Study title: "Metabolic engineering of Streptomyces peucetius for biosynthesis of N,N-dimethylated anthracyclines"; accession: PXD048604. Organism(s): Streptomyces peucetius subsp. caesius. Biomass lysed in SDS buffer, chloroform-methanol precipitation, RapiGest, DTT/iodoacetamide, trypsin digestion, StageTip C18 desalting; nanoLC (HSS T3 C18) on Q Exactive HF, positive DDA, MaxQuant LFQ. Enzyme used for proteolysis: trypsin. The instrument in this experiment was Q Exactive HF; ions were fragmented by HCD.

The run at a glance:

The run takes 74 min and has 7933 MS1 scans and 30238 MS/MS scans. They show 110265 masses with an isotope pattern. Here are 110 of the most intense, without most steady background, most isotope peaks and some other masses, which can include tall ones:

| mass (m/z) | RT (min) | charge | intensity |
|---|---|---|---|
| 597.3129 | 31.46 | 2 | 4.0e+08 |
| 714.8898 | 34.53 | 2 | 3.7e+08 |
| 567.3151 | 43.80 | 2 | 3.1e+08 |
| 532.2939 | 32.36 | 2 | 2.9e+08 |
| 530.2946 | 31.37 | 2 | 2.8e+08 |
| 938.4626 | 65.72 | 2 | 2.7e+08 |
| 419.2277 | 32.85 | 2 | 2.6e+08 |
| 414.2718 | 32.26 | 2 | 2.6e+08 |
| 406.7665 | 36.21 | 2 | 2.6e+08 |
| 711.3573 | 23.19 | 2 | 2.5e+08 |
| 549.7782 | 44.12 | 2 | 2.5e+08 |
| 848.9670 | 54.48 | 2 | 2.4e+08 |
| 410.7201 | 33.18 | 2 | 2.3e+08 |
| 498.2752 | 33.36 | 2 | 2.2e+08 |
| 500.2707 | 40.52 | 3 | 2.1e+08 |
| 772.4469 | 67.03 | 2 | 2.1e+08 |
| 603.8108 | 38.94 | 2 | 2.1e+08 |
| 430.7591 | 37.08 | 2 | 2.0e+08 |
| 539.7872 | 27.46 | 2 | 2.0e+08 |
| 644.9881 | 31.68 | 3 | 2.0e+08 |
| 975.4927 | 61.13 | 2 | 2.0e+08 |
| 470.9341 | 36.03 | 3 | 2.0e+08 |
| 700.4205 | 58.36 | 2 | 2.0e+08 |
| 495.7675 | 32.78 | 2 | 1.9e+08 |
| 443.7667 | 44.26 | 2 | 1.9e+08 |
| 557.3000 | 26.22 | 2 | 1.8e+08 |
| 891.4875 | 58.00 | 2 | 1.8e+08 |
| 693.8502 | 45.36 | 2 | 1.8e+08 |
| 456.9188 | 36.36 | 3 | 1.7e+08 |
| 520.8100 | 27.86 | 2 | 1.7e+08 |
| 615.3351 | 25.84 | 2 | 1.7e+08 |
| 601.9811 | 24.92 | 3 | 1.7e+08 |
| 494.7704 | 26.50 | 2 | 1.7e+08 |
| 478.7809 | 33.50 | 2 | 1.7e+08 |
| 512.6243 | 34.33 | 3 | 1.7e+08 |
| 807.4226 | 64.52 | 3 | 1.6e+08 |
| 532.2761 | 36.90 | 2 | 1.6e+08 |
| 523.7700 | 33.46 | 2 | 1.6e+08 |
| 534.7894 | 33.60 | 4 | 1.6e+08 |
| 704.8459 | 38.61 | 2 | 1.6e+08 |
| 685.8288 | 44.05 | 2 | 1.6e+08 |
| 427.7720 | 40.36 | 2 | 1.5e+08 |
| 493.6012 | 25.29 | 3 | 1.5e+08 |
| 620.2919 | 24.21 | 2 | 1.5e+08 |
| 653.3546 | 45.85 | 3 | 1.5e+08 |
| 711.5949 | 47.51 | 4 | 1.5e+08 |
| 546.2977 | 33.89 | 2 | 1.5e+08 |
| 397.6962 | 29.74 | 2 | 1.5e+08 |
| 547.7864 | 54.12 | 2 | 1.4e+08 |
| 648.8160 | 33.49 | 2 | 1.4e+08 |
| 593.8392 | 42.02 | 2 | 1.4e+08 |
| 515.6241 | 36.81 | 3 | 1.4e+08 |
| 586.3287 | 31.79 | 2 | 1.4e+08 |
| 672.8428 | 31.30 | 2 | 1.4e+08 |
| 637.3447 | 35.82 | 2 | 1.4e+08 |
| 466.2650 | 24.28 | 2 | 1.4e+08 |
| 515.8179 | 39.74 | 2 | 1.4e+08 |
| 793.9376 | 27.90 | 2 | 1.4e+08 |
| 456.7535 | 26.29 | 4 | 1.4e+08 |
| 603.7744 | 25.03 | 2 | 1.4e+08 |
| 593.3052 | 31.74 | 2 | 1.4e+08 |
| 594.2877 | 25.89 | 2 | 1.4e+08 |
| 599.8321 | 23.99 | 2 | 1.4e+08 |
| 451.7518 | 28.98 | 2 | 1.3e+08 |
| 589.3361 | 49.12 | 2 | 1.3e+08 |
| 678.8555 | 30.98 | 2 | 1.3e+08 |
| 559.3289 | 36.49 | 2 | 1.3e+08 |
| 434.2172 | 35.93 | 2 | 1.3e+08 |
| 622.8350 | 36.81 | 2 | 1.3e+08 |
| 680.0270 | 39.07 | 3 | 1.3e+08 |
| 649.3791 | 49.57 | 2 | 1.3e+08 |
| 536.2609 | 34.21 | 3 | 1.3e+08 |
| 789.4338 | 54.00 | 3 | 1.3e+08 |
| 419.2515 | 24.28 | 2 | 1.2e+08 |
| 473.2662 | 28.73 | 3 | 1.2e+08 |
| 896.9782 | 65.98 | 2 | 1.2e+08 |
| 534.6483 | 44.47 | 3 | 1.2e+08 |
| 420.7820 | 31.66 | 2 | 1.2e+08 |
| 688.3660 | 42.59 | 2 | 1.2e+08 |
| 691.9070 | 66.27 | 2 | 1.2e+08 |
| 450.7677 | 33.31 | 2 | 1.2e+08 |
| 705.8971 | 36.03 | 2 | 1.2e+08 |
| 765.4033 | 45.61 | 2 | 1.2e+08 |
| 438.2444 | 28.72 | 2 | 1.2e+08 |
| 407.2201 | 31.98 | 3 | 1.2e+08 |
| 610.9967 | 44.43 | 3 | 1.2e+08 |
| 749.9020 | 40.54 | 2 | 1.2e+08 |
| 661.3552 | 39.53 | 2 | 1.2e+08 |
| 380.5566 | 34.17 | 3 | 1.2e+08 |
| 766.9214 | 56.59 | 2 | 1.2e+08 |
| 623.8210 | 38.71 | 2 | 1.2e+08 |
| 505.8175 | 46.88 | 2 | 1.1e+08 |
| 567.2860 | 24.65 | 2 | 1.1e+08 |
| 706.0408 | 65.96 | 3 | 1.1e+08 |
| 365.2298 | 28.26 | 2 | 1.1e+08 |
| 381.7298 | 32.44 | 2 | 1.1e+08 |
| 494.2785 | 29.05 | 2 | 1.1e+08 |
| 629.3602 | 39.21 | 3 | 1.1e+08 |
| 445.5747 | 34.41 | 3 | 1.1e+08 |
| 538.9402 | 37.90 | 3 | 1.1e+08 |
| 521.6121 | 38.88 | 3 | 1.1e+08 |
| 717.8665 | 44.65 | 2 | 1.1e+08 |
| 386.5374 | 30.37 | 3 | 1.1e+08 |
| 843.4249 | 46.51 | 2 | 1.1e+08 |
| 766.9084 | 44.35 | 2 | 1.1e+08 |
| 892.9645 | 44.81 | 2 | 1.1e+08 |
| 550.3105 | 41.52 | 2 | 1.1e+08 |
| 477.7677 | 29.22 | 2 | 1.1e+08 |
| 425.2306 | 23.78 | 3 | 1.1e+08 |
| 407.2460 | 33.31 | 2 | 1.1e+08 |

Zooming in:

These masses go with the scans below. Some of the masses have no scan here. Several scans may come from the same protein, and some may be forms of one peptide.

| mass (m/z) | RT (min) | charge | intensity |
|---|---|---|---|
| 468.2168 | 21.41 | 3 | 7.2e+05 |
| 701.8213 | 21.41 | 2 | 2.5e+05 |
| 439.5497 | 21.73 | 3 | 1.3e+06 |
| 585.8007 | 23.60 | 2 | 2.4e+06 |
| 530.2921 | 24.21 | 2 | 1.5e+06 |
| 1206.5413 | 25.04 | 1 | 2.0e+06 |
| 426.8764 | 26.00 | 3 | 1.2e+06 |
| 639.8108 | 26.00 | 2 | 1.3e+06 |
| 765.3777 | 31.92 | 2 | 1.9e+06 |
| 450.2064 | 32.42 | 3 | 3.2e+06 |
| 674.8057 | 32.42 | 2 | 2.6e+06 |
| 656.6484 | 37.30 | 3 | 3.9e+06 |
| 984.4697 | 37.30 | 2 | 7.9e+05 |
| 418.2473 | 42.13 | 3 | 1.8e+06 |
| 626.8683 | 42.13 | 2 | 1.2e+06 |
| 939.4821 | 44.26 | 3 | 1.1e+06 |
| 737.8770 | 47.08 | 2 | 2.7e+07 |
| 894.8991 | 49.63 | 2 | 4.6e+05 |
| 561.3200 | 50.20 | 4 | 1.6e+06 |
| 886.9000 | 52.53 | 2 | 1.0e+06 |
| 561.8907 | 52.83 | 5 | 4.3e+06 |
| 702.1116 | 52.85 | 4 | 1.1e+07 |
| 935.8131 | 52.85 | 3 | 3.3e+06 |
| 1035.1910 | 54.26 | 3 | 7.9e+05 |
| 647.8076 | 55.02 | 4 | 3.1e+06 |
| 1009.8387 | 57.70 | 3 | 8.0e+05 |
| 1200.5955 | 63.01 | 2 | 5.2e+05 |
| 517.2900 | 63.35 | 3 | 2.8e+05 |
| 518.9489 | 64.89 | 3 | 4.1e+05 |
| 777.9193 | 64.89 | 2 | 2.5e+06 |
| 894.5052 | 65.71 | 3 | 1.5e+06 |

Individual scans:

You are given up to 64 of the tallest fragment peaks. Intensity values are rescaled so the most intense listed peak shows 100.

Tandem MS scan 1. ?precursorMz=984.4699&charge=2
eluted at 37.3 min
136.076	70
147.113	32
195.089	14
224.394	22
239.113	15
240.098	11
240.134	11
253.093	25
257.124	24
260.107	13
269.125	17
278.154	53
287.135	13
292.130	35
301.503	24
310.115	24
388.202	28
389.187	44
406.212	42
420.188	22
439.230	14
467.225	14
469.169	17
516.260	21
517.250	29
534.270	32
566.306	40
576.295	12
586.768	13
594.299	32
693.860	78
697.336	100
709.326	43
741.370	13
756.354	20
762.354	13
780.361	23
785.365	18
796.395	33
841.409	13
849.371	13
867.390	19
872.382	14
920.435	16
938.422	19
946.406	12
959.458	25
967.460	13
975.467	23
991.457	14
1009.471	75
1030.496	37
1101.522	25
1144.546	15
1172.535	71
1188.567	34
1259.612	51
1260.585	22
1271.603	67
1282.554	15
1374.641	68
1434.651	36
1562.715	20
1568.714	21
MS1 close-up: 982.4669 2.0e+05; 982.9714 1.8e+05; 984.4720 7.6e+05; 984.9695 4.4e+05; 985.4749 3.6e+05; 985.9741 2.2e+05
ID: AAGSLGHDASAAYVYQQMK (prob. 99%)
Assigned peaks: {"imm. Y": 136.08, "y1": 147.11, "int. GH": 195.09, "int. HD": 253.09, "int. QQ": 257.12, "int. QM": 260.11, "b4-H2O": 269.13, "y2": 278.15, "b4": 287.14, "int. YQ": 292.13, "int. GHD": 310.12, "y3-H2O": 388.20, "y3-NH3": 389.19, "y3": 406.21, "int. YQQ": 420.19, "b6-H2O": 439.23, "y4-H2O": 516.26, "y4-NH3": 517.25, "y4": 534.27, "a7": 566.31, "b7-H2O": 576.30, "b13^2": 586.77, "b7": 594.30, "y5": 697.34, "b8": 709.33, "y13^2": 756.35, "b9-H2O": 762.35, "b9": 780.36, "y6": 796.40, "y15^2": 841.41, "b10-H2O": 849.37, "b10": 867.39, "b11-H2O": 920.44, "b11": 938.42, "y7": 959.46, "precursor-H2O^2": 975.47, "b12-H2O": 991.46, "b12": 1009.47, "y8": 1030.50, "y9": 1101.52, "b13": 1172.54, "y10": 1188.57, "y11": 1259.61, "b14": 1271.60, "y12": 1374.64, "b15": 1434.65, "b16": 1562.72, "y14": 1568.71}

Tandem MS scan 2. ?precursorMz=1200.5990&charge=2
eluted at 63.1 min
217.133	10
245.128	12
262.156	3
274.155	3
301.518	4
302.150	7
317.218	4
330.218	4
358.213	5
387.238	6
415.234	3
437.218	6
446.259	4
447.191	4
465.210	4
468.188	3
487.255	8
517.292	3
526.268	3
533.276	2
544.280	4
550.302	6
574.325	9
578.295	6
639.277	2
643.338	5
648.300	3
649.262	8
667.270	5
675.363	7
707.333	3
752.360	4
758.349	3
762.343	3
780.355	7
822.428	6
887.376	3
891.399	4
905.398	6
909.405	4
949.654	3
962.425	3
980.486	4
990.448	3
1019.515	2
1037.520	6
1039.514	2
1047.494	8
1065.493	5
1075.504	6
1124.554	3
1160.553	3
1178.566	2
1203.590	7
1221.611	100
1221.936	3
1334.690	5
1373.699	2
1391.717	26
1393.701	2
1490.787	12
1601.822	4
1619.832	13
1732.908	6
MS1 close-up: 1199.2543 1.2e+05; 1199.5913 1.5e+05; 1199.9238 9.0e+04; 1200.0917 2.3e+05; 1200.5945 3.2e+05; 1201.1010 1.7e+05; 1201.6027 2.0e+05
ID: SDYGPFIEVGIPSGGTFTGAEGIK as its M+1 isotope (prob. 99%)
Assigned peaks: {"int. PF-CO": 217.13, "int. PF": 245.13, "int. GPF": 302.15, "y3": 317.22, "int. PFI": 358.21, "int. GPFI": 415.23, "y4": 446.26, "int. YGPF": 465.21, "int. PFIE": 487.26, "y5": 517.29, "y6": 574.33, "a6": 639.28, "b6-H2O": 649.26, "b6": 667.27, "y7": 675.36, "a7": 752.36, "b7-H2O": 762.34, "b7": 780.36, "y8": 822.43, "b8-H2O": 891.40, "b8": 909.41, "y10": 980.49, "b9-H2O": 990.45, "y11-H2O": 1019.52, "y11": 1037.52, "b10-H2O": 1047.49, "b10": 1065.49, "y12": 1124.55, "b11-H2O": 1160.55, "b11": 1178.57, "y13-H2O": 1203.59, "y13": 1221.61, "y14": 1334.69, "y15-H2O": 1373.70, "y15": 1391.72, "y16": 1490.79, "y17-H2O": 1601.82, "y17": 1619.83, "y18": 1732.91}

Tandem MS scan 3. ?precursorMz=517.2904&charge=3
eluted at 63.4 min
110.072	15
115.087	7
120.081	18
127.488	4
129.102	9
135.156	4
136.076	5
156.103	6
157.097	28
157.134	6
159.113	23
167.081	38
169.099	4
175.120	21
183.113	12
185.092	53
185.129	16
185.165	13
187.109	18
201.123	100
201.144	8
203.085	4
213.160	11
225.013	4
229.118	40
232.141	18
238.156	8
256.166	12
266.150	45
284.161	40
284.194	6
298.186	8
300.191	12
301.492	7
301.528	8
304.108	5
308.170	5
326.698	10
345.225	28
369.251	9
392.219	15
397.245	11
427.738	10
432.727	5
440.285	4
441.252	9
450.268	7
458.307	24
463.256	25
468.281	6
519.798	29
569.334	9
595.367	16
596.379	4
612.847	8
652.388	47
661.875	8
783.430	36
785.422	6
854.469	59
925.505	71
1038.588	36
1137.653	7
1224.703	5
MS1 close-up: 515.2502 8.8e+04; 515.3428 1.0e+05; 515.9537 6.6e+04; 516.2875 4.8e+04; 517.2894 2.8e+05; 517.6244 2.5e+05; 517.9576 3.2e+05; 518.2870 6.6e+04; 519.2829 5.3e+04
ID: VEPSVLAAMGHILGR (prob. 99%)
Assigned peaks: {"imm. H": 110.07, "int. PS-CO": 157.10, "int. LA-CO": 157.13, "int. SV-CO": 159.11, "int. PS-H2O": 167.08, "int. SV-H2O": 169.10, "y1": 175.12, "int. PS": 185.09, "int. LA": 185.13, "int. VL-CO": 185.17, "int. SV": 187.11, "a2": 201.12, "int. AM": 203.09, "int. VL": 213.16, "b2": 229.12, "y2": 232.14, "int. LAA": 256.17, "int. PSV-H2O": 266.15, "int. PSV": 284.16, "int. VLA": 284.19, "y5^2": 298.19, "int. SVL": 300.19, "int. GHI": 308.17, "y6^2": 326.70, "y3": 345.23, "y7^2": 392.22, "int. PSVL": 397.25, "y8^2": 427.74, "y13^3": 441.25, "y4": 458.31, "y9^2": 463.26, "int. PSVLA": 468.28, "y10^2": 519.80, "y11^2": 569.33, "y5": 595.37, "y12^2": 612.85, "y6": 652.39, "y7": 783.43, "y8": 854.47, "y9": 925.51, "y10": 1038.59, "y11": 1137.65}

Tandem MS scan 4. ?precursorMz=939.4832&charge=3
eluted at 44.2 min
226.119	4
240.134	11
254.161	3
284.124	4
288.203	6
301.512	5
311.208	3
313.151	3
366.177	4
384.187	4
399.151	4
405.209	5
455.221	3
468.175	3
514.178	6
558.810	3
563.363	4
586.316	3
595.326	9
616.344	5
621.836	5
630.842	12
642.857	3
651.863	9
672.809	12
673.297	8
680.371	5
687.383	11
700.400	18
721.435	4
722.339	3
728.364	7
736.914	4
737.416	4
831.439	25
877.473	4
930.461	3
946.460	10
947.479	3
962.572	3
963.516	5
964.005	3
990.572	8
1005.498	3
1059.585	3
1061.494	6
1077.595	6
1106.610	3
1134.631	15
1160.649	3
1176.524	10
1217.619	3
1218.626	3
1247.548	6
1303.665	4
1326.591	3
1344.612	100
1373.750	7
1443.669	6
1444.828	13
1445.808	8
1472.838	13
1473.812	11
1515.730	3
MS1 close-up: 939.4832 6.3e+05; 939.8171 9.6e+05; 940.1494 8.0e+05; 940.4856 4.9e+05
ID: LPRPVTGPTASGPAAVPADDDMPVVTER (prob. 99%)
Assigned peaks: {"int. GPA": 226.12, "int. PAA": 240.13, "int. PR": 254.16, "int. PAD": 284.12, "int. ASGP": 313.15, "int. PADD": 399.15, "y3": 405.21, "int. PADDD": 514.18, "b12-H2O^2": 558.81, "b5": 563.36, "y5-NH3": 586.32, "b13^2": 616.34, "b14-H2O^2": 642.86, "b14^2": 651.86, "y12^2": 672.81, "b15^2": 687.38, "y6": 700.40, "b7": 721.44, "y13^2": 722.34, "b16^2": 736.91, "b16^2 iso1": 737.42, "y7": 831.44, "y8": 946.46, "a10": 962.57, "b10": 990.57, "b11-H2O": 1059.59, "y9": 1061.49, "b11": 1077.60, "b12": 1134.63, "y10": 1176.52, "y11": 1247.55, "y26^2": 1303.67, "y12-H2O": 1326.59, "y12": 1344.61, "b15": 1373.75, "y13": 1443.67, "a16": 1444.83, "b16": 1472.84}

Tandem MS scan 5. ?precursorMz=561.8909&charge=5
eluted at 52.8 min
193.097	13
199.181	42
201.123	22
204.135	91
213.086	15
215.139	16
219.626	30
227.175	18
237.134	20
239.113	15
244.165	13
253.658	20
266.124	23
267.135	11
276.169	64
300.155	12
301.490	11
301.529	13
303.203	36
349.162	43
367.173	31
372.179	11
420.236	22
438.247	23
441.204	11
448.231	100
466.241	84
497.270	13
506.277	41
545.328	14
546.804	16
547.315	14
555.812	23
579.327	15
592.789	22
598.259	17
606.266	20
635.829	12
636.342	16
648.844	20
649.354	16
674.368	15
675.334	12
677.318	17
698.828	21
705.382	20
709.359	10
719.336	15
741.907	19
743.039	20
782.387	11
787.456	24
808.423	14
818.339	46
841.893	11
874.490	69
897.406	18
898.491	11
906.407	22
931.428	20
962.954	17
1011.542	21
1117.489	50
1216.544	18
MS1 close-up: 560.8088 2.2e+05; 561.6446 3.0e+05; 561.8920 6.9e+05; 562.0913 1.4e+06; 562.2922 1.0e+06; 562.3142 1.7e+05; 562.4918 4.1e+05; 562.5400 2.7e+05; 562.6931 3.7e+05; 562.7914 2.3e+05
ID: AGHTVIGYDRNPDLADVHSLEELVGK (prob. 99%)
Assigned peaks: {"int. TV": 201.12, "y2": 204.14, "int. PD": 213.09, "int. VH": 237.13, "int. HT": 239.11, "b3": 266.12, "int. DLA": 300.16, "y3": 303.20, "b4-H2O": 349.16, "b4": 367.17, "int. LEE": 372.18, "a5": 438.25, "b5-H2O": 448.23, "b5": 466.24, "y9-H2O^2": 497.27, "y9^2": 506.28, "y5": 545.33, "y10-H2O^2": 546.80, "y10^2": 555.81, "b6": 579.33, "b11^2": 592.79, "b7": 636.34, "y12^2": 648.84, "y6": 674.37, "b13^2": 698.83, "y13^2": 705.38, "y20^3": 743.04, "b15-NH3^2": 782.39, "y7": 787.46, "y8": 874.49, "y9": 1011.54}

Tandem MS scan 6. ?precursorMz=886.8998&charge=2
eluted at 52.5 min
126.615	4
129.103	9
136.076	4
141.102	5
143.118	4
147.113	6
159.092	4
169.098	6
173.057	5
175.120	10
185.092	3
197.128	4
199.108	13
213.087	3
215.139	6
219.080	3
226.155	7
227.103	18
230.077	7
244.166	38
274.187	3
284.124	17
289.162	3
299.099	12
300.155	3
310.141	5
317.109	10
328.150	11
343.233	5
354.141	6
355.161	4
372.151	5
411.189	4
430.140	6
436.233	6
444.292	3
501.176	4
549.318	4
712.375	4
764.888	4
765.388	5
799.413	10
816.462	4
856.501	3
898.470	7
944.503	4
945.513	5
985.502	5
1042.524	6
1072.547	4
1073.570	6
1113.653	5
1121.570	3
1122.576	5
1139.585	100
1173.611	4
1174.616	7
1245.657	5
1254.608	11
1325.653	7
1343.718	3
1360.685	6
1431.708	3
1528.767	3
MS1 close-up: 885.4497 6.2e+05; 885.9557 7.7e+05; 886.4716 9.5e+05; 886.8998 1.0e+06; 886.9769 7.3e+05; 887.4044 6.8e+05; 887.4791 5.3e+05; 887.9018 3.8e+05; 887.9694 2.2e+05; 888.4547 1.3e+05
ID: N[+0.9840]GGSMADPGSVSYLFNR (prob. 98%)
Assigned peaks: {"imm. Y": 136.08, "b2": 173.06, "y1": 175.12, "int. DP-CO": 185.09, "int. DP": 213.09, "int. SM": 219.08, "b3": 230.08, "int. ADP": 284.12, "y2": 289.16, "b4-H2O": 299.10, "b4": 317.11, "b5-H2O": 430.14, "y3": 436.23, "b6-H2O": 501.18, "y4": 549.32, "y5": 712.38, "y6": 799.41, "y7": 898.47, "y8": 985.50, "y9": 1042.52, "y10-H2O": 1121.57, "y10-NH3": 1122.58, "y10": 1139.59, "y11": 1254.61, "y12": 1325.65}

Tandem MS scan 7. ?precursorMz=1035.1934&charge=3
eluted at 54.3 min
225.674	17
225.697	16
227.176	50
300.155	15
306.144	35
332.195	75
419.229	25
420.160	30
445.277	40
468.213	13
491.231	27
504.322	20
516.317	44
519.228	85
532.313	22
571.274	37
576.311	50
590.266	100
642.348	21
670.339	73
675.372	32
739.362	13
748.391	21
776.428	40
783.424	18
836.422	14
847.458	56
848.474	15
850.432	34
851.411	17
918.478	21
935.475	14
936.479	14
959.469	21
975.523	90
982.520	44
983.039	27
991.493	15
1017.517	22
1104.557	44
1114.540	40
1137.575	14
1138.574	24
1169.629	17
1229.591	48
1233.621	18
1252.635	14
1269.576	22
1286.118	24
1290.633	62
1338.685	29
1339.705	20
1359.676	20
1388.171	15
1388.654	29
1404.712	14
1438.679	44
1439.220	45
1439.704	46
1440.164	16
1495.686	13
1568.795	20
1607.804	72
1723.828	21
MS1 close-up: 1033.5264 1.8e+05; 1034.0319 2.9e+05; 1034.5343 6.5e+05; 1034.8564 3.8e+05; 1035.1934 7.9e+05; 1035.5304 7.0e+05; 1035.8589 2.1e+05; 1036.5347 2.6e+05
ID: LITGFLTEHRPDDGFLGEEGAATVGTSGVR as its M+1 isotope (prob. 99%)
Assigned peaks: {"b2": 227.18, "int. LGE": 300.16, "int. TGF": 306.14, "int. ITGF": 419.23, "a5": 504.32, "b5": 532.31, "y6": 576.31, "y7": 675.37, "b13-H2O^2": 739.36, "b13^2": 748.39, "y8": 776.43, "y9": 847.46, "b15^2": 850.43, "b17^2": 935.48, "y28^3": 959.47, "y11": 975.52, "b18-NH3^2": 991.49, "y12": 1104.56, "y22^2": 1114.54, "y24^2": 1229.59, "y13": 1233.62, "y25^2": 1286.12, "y14": 1290.63, "y26^2": 1359.68, "y27^2": 1388.17, "y28^2": 1438.68, "y17": 1607.80}

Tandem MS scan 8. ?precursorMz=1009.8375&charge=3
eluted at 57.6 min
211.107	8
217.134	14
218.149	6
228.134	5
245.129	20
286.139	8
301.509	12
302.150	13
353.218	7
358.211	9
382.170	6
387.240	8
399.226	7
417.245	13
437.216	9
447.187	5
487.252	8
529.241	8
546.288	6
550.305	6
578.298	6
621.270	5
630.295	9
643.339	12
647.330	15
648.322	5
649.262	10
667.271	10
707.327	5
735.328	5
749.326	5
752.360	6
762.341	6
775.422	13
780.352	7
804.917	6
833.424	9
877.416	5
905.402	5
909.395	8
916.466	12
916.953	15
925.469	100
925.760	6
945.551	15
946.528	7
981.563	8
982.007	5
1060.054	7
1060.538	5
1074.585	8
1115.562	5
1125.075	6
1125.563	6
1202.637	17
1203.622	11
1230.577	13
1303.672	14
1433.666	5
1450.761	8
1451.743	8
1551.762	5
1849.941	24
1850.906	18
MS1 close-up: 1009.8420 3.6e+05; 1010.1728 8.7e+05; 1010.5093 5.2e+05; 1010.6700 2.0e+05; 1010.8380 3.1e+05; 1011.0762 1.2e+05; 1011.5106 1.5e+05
ID: SDYGPFIEVGIPSGGTFTGAEGIKTEAQAK (prob. 99%)
Assigned peaks: {"int. PF-CO": 217.13, "y2": 218.15, "int. PF": 245.13, "int. EVG": 286.14, "int. GPF": 302.15, "int. PFI": 358.21, "int. IEVG": 399.23, "y4": 417.25, "int. PFIE": 487.25, "y5": 546.29, "y13-H2O^2": 643.34, "y6": 647.33, "b6-H2O": 649.26, "b6": 667.27, "a7": 752.36, "b7-H2O": 762.34, "y7": 775.42, "b7": 780.35, "y16^2": 804.92, "y17^2": 833.42, "b8": 909.40, "y19-H2O^2": 916.47, "y19-NH3^2": 916.95, "y19^2": 925.47, "y9": 945.55, "y20^2": 982.01, "y22^2": 1060.05, "y10": 1074.59, "y23-H2O^2": 1115.56, "y12": 1202.64, "y13": 1303.67, "y14": 1450.76, "y19": 1849.94}

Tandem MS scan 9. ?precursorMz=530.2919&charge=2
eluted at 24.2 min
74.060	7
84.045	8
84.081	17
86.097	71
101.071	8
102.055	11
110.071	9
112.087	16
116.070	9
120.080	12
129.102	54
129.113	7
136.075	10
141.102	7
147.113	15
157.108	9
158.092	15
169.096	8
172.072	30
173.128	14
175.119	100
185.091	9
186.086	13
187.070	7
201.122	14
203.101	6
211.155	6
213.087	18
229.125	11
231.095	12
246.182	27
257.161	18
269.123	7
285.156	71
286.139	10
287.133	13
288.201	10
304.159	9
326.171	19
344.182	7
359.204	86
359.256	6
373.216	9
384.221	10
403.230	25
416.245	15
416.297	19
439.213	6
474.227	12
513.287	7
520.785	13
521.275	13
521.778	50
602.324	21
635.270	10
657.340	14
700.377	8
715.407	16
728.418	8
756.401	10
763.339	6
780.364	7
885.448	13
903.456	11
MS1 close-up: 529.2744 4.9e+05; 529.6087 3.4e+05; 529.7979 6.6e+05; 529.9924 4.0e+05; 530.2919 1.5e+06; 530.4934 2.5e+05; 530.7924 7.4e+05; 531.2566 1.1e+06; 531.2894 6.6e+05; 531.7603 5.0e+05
ID: RVNMVGVER (prob. 65%); or something else (prob. 35%)
Assigned peaks: {"imm. E-H2O": 84.05, "imm. E": 102.06, "a1": 129.11, "y1-H2O": 157.11, "y1-NH3": 158.09, "y1": 175.12, "y2-NH3": 287.13, "y2": 304.16, "y3": 403.23, "precursor-H2O^2": 521.28, "precursor-NH3^2": 521.78, "b6": 657.34, "a7": 728.42, "b7": 756.40, "b8": 885.45, "y8": 903.46}

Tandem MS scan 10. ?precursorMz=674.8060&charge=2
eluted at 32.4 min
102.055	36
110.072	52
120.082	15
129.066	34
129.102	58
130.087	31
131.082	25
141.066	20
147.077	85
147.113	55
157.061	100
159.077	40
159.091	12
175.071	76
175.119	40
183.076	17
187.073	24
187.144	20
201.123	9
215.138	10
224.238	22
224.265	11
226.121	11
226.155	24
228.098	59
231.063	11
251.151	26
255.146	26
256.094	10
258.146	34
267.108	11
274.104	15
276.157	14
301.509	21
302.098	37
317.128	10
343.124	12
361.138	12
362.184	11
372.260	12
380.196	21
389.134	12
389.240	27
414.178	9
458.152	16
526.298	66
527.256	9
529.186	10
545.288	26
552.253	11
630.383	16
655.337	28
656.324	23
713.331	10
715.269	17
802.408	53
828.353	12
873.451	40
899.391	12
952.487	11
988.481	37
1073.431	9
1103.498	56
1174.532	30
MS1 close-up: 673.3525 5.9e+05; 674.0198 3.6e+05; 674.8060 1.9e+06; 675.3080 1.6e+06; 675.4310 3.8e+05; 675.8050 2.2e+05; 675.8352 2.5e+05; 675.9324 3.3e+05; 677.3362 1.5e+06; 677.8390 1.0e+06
ID: SSADDAFEHLEK (prob. 99%)
Assigned peaks: {"imm. E": 102.06, "imm. H": 110.07, "imm. F": 120.08, "y1-H2O": 129.10, "y1-NH3": 130.09, "int. SA-CO": 131.08, "int. SA-H2O": 141.07, "a2": 147.08, "y1": 147.11, "b2-H2O": 157.06, "int. SA": 159.08, "b2": 175.07, "int. AD": 187.07, "b3-H2O": 228.10, "int. DD": 231.06, "int. HL": 251.15, "int. SAD-H2O": 256.09, "y2-H2O": 258.15, "int. EH": 267.11, "int. SAD": 274.10, "y2": 276.16, "int. ADD": 302.10, "b4-H2O": 343.12, "b4": 361.14, "int. EHL-H2O": 362.18, "int. EHL": 380.20, "y3": 389.24, "int. FEH": 414.18, "b5-H2O": 458.15, "y4": 526.30, "b6-H2O": 529.19, "y9^2": 552.25, "y5": 655.34, "y6": 802.41, "y7": 873.45, "y8": 988.48, "y9": 1103.50, "y10": 1174.53}

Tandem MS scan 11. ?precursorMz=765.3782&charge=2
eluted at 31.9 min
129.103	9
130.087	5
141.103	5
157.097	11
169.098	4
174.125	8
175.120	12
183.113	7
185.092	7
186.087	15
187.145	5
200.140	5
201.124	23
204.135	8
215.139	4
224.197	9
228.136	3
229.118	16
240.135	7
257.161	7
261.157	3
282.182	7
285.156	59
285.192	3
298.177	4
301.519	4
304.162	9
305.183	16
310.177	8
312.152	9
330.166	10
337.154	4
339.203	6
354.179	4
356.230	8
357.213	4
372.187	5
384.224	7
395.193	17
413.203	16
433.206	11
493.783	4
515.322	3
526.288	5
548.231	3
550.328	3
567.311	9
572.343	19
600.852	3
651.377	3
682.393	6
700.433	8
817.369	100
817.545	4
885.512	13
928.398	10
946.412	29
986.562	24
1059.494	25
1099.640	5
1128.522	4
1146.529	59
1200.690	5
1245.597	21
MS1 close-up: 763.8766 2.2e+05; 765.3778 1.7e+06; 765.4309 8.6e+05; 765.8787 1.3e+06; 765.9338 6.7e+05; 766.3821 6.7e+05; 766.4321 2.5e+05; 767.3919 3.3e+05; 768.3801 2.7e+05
ID: VGQVSLEPATDEER (prob. 99%)
Assigned peaks: {"a2": 129.10, "int. PA-CO": 141.10, "b2": 157.10, "int. PA": 169.10, "y1": 175.12, "int. SL-H2O": 183.11, "int. GQ": 186.09, "int. QV-CO": 200.14, "int. SL": 201.12, "int. QV": 228.14, "a3": 257.16, "b3": 285.16, "y2": 304.16, "int. SLE": 330.17, "a4": 356.23, "int. GQVS": 372.19, "b4": 384.22, "y3": 433.21, "y4": 548.23, "b6-NH3": 567.31, "y7": 817.37, "y8-H2O": 928.40, "y8": 946.41, "y9": 1059.49, "y10-H2O": 1128.52, "y10": 1146.53, "y11": 1245.60}

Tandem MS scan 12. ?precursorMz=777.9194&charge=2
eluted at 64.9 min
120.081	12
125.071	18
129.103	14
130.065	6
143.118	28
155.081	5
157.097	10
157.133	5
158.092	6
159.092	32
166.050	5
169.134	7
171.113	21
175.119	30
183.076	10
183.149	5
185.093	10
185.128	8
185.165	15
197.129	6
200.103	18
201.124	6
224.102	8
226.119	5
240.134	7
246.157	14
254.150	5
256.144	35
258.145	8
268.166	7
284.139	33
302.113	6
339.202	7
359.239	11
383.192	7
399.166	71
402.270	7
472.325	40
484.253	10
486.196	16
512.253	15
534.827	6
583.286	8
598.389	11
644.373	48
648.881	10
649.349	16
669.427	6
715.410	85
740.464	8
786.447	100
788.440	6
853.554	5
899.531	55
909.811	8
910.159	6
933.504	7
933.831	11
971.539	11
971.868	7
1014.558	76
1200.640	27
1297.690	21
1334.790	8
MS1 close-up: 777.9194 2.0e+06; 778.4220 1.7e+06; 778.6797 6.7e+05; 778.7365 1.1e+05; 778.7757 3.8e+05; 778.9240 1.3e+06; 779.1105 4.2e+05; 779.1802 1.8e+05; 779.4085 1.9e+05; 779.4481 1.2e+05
ID: GLSPWDLAAGDLIAR (prob. 99%)
Assigned peaks: {"a2": 143.12, "int. SP-CO": 157.10, "int. LA-CO": 157.13, "y1-NH3": 158.09, "imm. W": 159.09, "b2": 171.11, "y1": 175.12, "int. SP": 185.09, "int. LA": 185.13, "int. AAG": 200.10, "int. LS": 201.12, "b3-H2O": 240.13, "y2": 246.16, "int. PW-CO": 256.14, "b3": 258.15, "int. PW": 284.14, "int. WD": 302.11, "y3": 359.24, "int. PWD": 399.17, "y4": 472.33, "int. LSPW": 484.25, "int. SPWD": 486.20, "int. PWDL": 512.25, "int. PWDLA": 583.29, "y6": 644.37, "y12^2": 649.35, "y7": 715.41, "y8": 786.45, "y9": 899.53, "y10": 1014.56, "y11": 1200.64, "y12": 1297.69}

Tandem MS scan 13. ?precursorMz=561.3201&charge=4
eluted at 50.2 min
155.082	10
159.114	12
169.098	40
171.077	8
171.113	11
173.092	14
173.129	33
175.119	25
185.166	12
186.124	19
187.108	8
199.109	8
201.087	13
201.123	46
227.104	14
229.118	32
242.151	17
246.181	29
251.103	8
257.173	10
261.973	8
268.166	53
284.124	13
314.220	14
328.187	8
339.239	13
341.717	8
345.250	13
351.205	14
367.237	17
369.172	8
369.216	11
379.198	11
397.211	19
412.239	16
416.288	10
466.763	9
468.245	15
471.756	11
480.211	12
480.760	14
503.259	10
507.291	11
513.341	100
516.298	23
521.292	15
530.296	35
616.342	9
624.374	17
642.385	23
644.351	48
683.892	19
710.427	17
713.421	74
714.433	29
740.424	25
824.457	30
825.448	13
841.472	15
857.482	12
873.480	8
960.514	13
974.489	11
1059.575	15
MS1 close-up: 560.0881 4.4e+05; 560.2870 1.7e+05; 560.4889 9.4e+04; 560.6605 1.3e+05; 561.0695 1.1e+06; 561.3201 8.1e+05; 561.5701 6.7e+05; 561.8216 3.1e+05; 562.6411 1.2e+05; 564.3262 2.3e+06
ID: no reliable match

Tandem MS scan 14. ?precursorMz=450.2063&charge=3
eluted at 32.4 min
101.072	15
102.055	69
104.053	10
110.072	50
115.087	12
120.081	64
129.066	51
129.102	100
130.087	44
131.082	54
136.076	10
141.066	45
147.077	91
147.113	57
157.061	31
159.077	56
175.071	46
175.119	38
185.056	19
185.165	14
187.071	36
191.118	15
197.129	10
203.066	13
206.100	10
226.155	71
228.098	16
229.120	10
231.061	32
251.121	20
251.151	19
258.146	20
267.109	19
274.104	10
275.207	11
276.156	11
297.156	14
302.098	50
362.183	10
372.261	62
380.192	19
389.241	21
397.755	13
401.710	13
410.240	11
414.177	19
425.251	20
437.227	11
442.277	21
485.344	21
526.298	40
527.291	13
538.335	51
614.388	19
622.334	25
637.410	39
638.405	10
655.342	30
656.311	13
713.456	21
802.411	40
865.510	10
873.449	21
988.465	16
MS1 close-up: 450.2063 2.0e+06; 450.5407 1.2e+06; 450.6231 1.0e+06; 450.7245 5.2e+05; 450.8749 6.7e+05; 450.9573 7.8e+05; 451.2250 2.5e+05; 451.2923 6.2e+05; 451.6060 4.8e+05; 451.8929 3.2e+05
The same neutral mass as scan 10, at another charge and at about the same time. Recurring here: scan 10's y1, y2, y3, y4, y5, y6, y7 and y8.
ID: SSADDAFEHLEK (prob. 99%)
Assigned peaks: {"imm. E": 102.06, "imm. H": 110.07, "imm. F": 120.08, "y1-H2O": 129.10, "y1-NH3": 130.09, "a2": 147.08, "y1": 147.11, "b2-H2O": 157.06, "b2": 175.07, "b3-H2O": 228.10, "y2-H2O": 258.15, "int. SAD": 274.10, "y2": 276.16, "int. ADD": 302.10, "int. EHL-H2O": 362.18, "int. EHL": 380.19, "y3": 389.24, "y6^2": 401.71, "int. FEH": 414.18, "y7^2": 437.23, "y4": 526.30, "y5": 655.34, "y6": 802.41, "y7": 873.45, "y8": 988.47}
Probably co-isolated: KPQALVVELPKK, 3+, precursor 450.62. Ions: b2 226.16, y2 275.21, y3 372.26, b4 425.25, y4 485.34, b5 538.34, y5 614.39, y6 713.46, b8 865.51

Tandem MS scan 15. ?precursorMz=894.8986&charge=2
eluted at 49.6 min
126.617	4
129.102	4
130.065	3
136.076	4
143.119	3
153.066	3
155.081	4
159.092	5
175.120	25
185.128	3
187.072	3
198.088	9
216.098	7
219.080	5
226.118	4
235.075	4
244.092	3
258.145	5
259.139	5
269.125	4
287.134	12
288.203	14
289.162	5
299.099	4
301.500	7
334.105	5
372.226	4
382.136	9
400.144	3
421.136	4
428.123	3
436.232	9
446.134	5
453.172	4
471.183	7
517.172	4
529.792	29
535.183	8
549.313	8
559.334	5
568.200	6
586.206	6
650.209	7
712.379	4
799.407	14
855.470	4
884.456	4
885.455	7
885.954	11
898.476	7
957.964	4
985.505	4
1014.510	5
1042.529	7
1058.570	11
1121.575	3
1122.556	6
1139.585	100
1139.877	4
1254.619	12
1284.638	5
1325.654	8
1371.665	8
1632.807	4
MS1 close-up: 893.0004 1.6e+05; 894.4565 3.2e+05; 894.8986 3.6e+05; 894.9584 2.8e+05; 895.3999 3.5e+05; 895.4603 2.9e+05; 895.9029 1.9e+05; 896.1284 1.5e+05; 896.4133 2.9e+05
Against scan 6, this peptide measures about 16.00 Da heavier. Recurring here: scan 6's y5, y6, y7, y8, y9, y10, y11 and y12.
ID: N[+0.9840]GGSM[+15.9949]ADPGSVSYLFNR (prob. 98%)
Assigned peaks: {"imm. Y": 136.08, "int. PG": 155.08, "y1": 175.12, "int. AD": 187.07, "int. M[+15.9949]A": 219.08, "int. SM[+15.9949]": 235.08, "y2": 289.16, "b4-H2O": 299.10, "int. M[+15.9949]AD": 334.11, "b5-CH4SO": 400.14, "int. SM[+15.9949]AD": 421.14, "y3": 436.23, "b5-H2O": 446.13, "b6-CH4SO": 471.18, "b6-H2O": 517.17, "b6": 535.18, "y4": 549.31, "b7": 650.21, "y5": 712.38, "y6": 799.41, "y7": 898.48, "y8": 985.51, "y9": 1042.53, "y10-H2O": 1121.58, "y10-NH3": 1122.56, "y10": 1139.59, "y11": 1254.62, "y12": 1325.65}

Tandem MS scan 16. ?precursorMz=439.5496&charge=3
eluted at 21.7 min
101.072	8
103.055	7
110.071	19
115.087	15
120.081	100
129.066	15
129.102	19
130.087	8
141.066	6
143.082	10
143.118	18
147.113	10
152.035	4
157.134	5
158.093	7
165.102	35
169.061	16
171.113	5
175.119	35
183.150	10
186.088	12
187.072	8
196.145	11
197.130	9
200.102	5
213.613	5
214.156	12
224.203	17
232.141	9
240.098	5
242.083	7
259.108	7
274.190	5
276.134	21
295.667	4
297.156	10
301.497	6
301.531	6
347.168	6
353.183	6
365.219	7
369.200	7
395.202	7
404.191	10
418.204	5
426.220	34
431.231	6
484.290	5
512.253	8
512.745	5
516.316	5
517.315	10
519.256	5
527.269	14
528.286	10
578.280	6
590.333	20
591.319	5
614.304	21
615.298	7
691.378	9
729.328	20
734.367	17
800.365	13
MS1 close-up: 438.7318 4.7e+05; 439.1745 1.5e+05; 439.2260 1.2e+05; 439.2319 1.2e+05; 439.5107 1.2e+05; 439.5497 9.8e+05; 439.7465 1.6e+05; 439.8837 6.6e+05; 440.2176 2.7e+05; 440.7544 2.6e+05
ID: FQQIADSTGGHR (prob. 99%)
Assigned peaks: {"imm. Q": 101.07, "imm. H": 110.07, "imm. F": 120.08, "y1-NH3": 158.09, "y1": 175.12, "int. AD": 187.07, "y4^2": 213.61, "b2-NH3": 259.11, "b2": 276.13, "y3": 369.20, "b3": 404.19, "y4": 426.22, "y10-H2O^2": 512.25, "y10-NH3^2": 512.75, "y5": 527.27, "y6": 614.30, "y7": 729.33, "y8": 800.37}

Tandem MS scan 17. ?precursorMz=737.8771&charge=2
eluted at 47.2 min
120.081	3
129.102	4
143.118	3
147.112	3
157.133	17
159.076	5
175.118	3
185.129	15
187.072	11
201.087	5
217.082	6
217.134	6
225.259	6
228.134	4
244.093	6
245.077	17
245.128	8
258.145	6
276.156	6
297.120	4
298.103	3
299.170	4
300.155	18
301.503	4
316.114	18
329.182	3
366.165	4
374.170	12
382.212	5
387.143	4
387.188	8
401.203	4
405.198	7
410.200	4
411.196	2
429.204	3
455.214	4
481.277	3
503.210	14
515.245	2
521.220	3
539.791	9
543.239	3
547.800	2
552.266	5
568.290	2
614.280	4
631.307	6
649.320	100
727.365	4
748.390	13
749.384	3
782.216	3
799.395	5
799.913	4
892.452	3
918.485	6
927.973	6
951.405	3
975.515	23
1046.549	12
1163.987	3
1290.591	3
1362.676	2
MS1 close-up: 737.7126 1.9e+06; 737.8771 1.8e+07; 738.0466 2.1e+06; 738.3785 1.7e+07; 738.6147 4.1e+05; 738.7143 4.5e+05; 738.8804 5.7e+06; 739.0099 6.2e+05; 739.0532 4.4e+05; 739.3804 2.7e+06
ID: LADEAGGLVPFEEK (prob. 99%)
Assigned peaks: {"imm. F": 120.08, "y1-H2O": 129.10, "y1": 147.11, "a2": 157.13, "int. AD-CO": 159.08, "b2": 185.13, "int. AD": 187.07, "int. EA": 201.09, "int. DE-CO": 217.08, "int. PF-CO": 217.13, "int. GGL": 228.13, "int. DE": 245.08, "int. PF": 245.13, "y2-H2O": 258.15, "y2": 276.16, "int. ADE-H2O": 298.10, "int. AGGL": 299.17, "b3": 300.16, "int. ADE": 316.11, "int. PFE": 374.17, "y3-H2O": 387.19, "a4": 401.20, "y3": 405.20, "b4": 429.20, "int. PFEE": 503.21, "y4": 552.27, "b7": 614.28, "y5-H2O": 631.31, "y5": 649.32, "b8": 727.37, "y6": 748.39, "y8": 918.49, "y9": 975.52, "y10": 1046.55}

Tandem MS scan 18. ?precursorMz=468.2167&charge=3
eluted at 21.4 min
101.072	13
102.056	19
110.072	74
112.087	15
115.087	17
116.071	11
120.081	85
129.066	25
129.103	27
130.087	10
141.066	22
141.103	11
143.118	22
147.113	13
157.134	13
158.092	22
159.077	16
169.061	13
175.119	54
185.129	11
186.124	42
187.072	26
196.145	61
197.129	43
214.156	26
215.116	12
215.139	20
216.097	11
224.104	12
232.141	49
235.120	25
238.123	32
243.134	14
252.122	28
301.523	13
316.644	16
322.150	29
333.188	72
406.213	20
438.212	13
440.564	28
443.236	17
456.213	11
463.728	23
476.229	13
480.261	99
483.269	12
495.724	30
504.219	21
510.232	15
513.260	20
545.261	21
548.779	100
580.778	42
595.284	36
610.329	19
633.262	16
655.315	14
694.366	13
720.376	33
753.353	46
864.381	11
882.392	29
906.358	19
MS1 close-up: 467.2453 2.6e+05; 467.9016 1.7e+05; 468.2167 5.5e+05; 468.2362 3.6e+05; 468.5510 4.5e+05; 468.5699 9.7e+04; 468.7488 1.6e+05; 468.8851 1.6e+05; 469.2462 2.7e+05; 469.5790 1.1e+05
ID: QGTPHEGTDFTGR (prob. 99%)
Assigned peaks: {"a1": 101.07, "imm. E": 102.06, "imm. H": 110.07, "imm. R-NH3": 112.09, "imm. F": 120.08, "int. GT-H2O": 141.07, "a2": 158.09, "int. GT": 159.08, "b2-NH3": 169.06, "y1": 175.12, "int. EG": 187.07, "y2-NH3": 215.12, "y2": 232.14, "int. PH": 235.12, "b5-H2O^2": 252.12, "b6-H2O^2": 316.64, "y3": 333.19, "y4": 480.26, "b5-NH3": 504.22, "y9^2": 510.23, "y5": 595.28, "b6-NH3": 633.26, "y7": 753.35, "y8-H2O": 864.38, "y8": 882.39, "b9-NH3": 906.36}

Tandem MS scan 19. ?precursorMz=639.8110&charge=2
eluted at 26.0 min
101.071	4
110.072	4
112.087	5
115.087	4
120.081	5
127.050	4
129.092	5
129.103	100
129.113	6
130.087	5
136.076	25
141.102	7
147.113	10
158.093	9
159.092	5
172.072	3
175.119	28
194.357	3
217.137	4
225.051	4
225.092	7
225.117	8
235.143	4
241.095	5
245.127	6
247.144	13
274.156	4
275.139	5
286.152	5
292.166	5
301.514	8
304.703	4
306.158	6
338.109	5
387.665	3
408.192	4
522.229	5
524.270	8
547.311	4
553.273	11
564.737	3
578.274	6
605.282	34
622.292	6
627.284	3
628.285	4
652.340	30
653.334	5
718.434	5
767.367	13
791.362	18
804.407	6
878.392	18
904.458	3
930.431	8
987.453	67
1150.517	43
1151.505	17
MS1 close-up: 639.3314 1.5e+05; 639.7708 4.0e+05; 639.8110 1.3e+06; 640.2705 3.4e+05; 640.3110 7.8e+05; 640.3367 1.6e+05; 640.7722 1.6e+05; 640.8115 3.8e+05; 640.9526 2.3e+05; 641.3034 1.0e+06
ID: KYGYDVSYQR (prob. 99%)
Assigned peaks: {"imm. Q": 101.07, "imm. R-NH3": 112.09, "imm. R": 129.11, "imm. Y": 136.08, "y1-NH3": 158.09, "y1": 175.12, "b2-H2O": 274.16, "b2-NH3": 275.14, "y2-NH3": 286.15, "b2": 292.17, "y4": 553.27, "b5": 627.28, "y5": 652.34, "y6": 767.37, "y7": 930.43, "y8": 987.45, "y9": 1150.52}

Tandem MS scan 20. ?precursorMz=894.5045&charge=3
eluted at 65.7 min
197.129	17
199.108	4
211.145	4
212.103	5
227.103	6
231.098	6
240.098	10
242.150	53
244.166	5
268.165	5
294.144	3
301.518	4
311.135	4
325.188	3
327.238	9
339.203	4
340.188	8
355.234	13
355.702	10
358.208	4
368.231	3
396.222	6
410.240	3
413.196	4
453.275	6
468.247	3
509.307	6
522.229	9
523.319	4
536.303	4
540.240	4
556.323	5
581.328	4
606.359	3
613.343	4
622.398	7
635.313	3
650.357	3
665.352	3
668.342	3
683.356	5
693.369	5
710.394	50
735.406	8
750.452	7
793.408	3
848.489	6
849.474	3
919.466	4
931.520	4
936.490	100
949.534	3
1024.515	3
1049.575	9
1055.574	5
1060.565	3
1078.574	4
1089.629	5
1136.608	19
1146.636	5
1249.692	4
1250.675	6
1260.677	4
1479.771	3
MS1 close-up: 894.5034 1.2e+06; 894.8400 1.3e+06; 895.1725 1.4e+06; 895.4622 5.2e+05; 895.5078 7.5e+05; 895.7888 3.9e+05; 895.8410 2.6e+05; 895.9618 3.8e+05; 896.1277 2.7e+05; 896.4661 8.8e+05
ID: AAVLPAVGAPLEITEISLPEPGPGQVR (prob. 99%)
Assigned peaks: {"int. PE-CO": 199.11, "int. LP": 211.15, "int. GPG": 212.10, "int. PE": 227.10, "int. TE": 231.10, "b3": 242.15, "int. PAV": 268.17, "int. PAVG": 325.19, "a4": 327.24, "int. GAPL": 339.20, "int. PLE": 340.19, "b4": 355.23, "y7^2": 355.70, "int. PAVGA": 396.22, "b6": 523.32, "y5": 556.32, "y6": 613.34, "b7": 622.40, "y7-NH3": 693.37, "y7": 710.39, "b9": 750.45, "y9-NH3": 919.47, "y9": 936.49, "y10": 1049.58, "b12": 1089.63, "y11": 1136.61, "y12": 1249.69, "y14": 1479.77}

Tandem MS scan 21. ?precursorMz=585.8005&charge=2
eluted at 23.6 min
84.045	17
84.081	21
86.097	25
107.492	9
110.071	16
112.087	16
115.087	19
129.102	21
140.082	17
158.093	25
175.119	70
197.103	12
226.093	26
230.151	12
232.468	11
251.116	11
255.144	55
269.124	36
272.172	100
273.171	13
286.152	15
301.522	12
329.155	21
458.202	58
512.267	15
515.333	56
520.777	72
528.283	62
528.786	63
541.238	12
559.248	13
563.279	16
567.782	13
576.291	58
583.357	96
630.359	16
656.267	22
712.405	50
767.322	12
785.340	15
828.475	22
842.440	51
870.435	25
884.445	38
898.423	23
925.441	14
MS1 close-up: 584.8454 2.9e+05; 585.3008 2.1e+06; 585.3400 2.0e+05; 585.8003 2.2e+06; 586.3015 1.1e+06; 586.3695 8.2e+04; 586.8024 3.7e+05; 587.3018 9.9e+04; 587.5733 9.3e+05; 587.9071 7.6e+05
ID: DGRPDDLGVAR (prob. 90%)
Assigned peaks: {"imm. L/I": 86.10, "imm. R-NH3": 112.09, "y1-NH3": 158.09, "y1": 175.12, "b3": 329.16, "y5": 515.33, "y10^2": 528.28, "y10^2 iso1": 528.79, "b5": 541.24, "y6": 630.36, "b6": 656.27, "y8": 842.44, "b9": 925.44}
Probably co-isolated: ERGDEPTIPR, 2+, precursor 585.30. Ions: y2 272.17, b2 286.15, b4 458.20, y5 583.36, y6 712.41, b7 785.34, y8 884.45, b8 898.42

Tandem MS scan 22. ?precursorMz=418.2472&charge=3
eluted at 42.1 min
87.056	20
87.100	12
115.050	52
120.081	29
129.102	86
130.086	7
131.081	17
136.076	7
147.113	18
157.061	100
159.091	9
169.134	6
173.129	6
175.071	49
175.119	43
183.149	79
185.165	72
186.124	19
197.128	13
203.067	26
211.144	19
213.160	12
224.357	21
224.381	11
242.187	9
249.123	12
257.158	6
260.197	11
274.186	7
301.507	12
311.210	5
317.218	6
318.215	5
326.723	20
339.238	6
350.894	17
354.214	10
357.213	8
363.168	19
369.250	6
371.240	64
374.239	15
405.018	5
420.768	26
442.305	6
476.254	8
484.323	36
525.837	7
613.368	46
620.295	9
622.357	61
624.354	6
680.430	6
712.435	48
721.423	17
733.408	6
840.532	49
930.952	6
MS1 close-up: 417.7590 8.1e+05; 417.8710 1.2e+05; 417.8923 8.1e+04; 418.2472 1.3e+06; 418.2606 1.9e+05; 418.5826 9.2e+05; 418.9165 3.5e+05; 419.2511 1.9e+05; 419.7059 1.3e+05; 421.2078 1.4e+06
ID: SDPIKVELPVR (prob. 99%)
Assigned peaks: {"a2": 175.07, "y1": 175.12, "y3^2": 186.12, "b2": 203.07, "y2-NH3": 257.16, "y2": 274.19, "int. PIK": 339.24, "y9^3": 350.89, "y3-NH3": 354.21, "int. KVE": 357.21, "y3": 371.24, "y7^2": 420.77, "y4": 484.32, "y9^2": 525.84, "y5": 613.37, "b6-H2O": 622.36, "int. PIKVEL": 680.43, "y6": 712.44, "y7": 840.53}

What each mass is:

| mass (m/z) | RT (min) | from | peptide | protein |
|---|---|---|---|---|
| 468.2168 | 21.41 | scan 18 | QGTPHEGTDFTGR | M28 family metallopeptidase (A0ABY6IKY1) |
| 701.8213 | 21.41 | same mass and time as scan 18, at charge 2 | QGTPHEGTDFTGR | M28 family metallopeptidase (A0ABY6IKY1) |
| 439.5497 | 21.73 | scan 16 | FQQIADSTGGHR | M28 family metallopeptidase (A0ABY6IKY1) |
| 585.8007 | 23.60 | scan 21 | DGRPDDLGVAR | Inositol-1-monophosphatase (A0ABY6ID34) |
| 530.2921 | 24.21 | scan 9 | RVNMVGVER (uncertain) | - |
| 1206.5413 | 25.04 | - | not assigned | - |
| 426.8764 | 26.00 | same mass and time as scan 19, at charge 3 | KYGYDVSYQR | M28 family metallopeptidase (A0ABY6IKY1) |
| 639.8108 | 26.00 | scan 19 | KYGYDVSYQR | M28 family metallopeptidase (A0ABY6IKY1) |
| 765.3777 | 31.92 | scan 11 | VGQVSLEPATDEER | - |
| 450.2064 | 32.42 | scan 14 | SSADDAFEHLEK | M28 family metallopeptidase (A0ABY6IKY1) |
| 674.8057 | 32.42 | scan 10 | SSADDAFEHLEK | M28 family metallopeptidase (A0ABY6IKY1) |
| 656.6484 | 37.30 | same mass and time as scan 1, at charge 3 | AAGSLGHDASAAYVYQQMK | M28 family metallopeptidase (A0ABY6IKY1) |
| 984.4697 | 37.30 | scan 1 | AAGSLGHDASAAYVYQQMK | M28 family metallopeptidase (A0ABY6IKY1) |
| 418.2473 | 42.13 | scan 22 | SDPIKVELPVR | - |
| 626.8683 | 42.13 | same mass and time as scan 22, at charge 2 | SDPIKVELPVR | - |
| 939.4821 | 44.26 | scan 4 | LPRPVTGPTASGPAAVPADDDMPVVTER | - |
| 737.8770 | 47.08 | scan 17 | LADEAGGLVPFEEK | - |
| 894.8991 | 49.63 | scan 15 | N[+0.9840]GGSM[+15.9949]ADPGSVSYLFNR | Probable transcriptional regulatory protein OGH68_06250 (A0ABY6I4B4) |
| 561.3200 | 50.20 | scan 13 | not assigned | - |
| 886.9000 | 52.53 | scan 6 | N[+0.9840]GGSMADPGSVSYLFNR | Probable transcriptional regulatory protein OGH68_06250 (A0ABY6I4B4) |
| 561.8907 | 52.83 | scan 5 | AGHTVIGYDRNPDLADVHSLEELVGK | - |
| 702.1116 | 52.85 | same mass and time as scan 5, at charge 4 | AGHTVIGYDRNPDLADVHSLEELVGK | - |
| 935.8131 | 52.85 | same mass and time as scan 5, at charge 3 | AGHTVIGYDRNPDLADVHSLEELVGK | - |
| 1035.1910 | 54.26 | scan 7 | LITGFLTEHRPDDGFLGEEGAATVGTSGVR as its M+1 isotope | Inositol-1-monophosphatase (A0ABY6ID34) |
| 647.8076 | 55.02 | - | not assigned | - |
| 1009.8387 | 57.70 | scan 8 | SDYGPFIEVGIPSGGTFTGAEGIKTEAQAK | M28 family metallopeptidase (A0ABY6IKY1) |
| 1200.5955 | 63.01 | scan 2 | SDYGPFIEVGIPSGGTFTGAEGIK as its M+1 isotope | M28 family metallopeptidase (A0ABY6IKY1) |
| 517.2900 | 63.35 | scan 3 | VEPSVLAAMGHILGR | - |
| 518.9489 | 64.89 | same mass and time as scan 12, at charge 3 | GLSPWDLAAGDLIAR | Inositol-1-monophosphatase (A0ABY6ID34) |
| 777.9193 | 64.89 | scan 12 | GLSPWDLAAGDLIAR | Inositol-1-monophosphatase (A0ABY6ID34) |
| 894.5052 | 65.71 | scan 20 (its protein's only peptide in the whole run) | AAVLPAVGAPLEITEISLPEPGPGQVR | Zn-dependent alcohol dehydrogenase (A0ABY6I6B5) (rests on one peptide) |

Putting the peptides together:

- Scans 1, 2, 8, 10, 14, 16, 18 and 19: 7 peptides of M28 family metallopeptidase (OGH68_17675, A0ABY6IKY1). These scans cover residues 46-98 and 389-431 of its 510 residues.
- Scans 7, 12 and 21: 3 peptides of Inositol-1-monophosphatase (OGH68_27970, A0ABY6ID34). These scans cover residues 33-43, 62-91 and 217-231 of its 273 residues.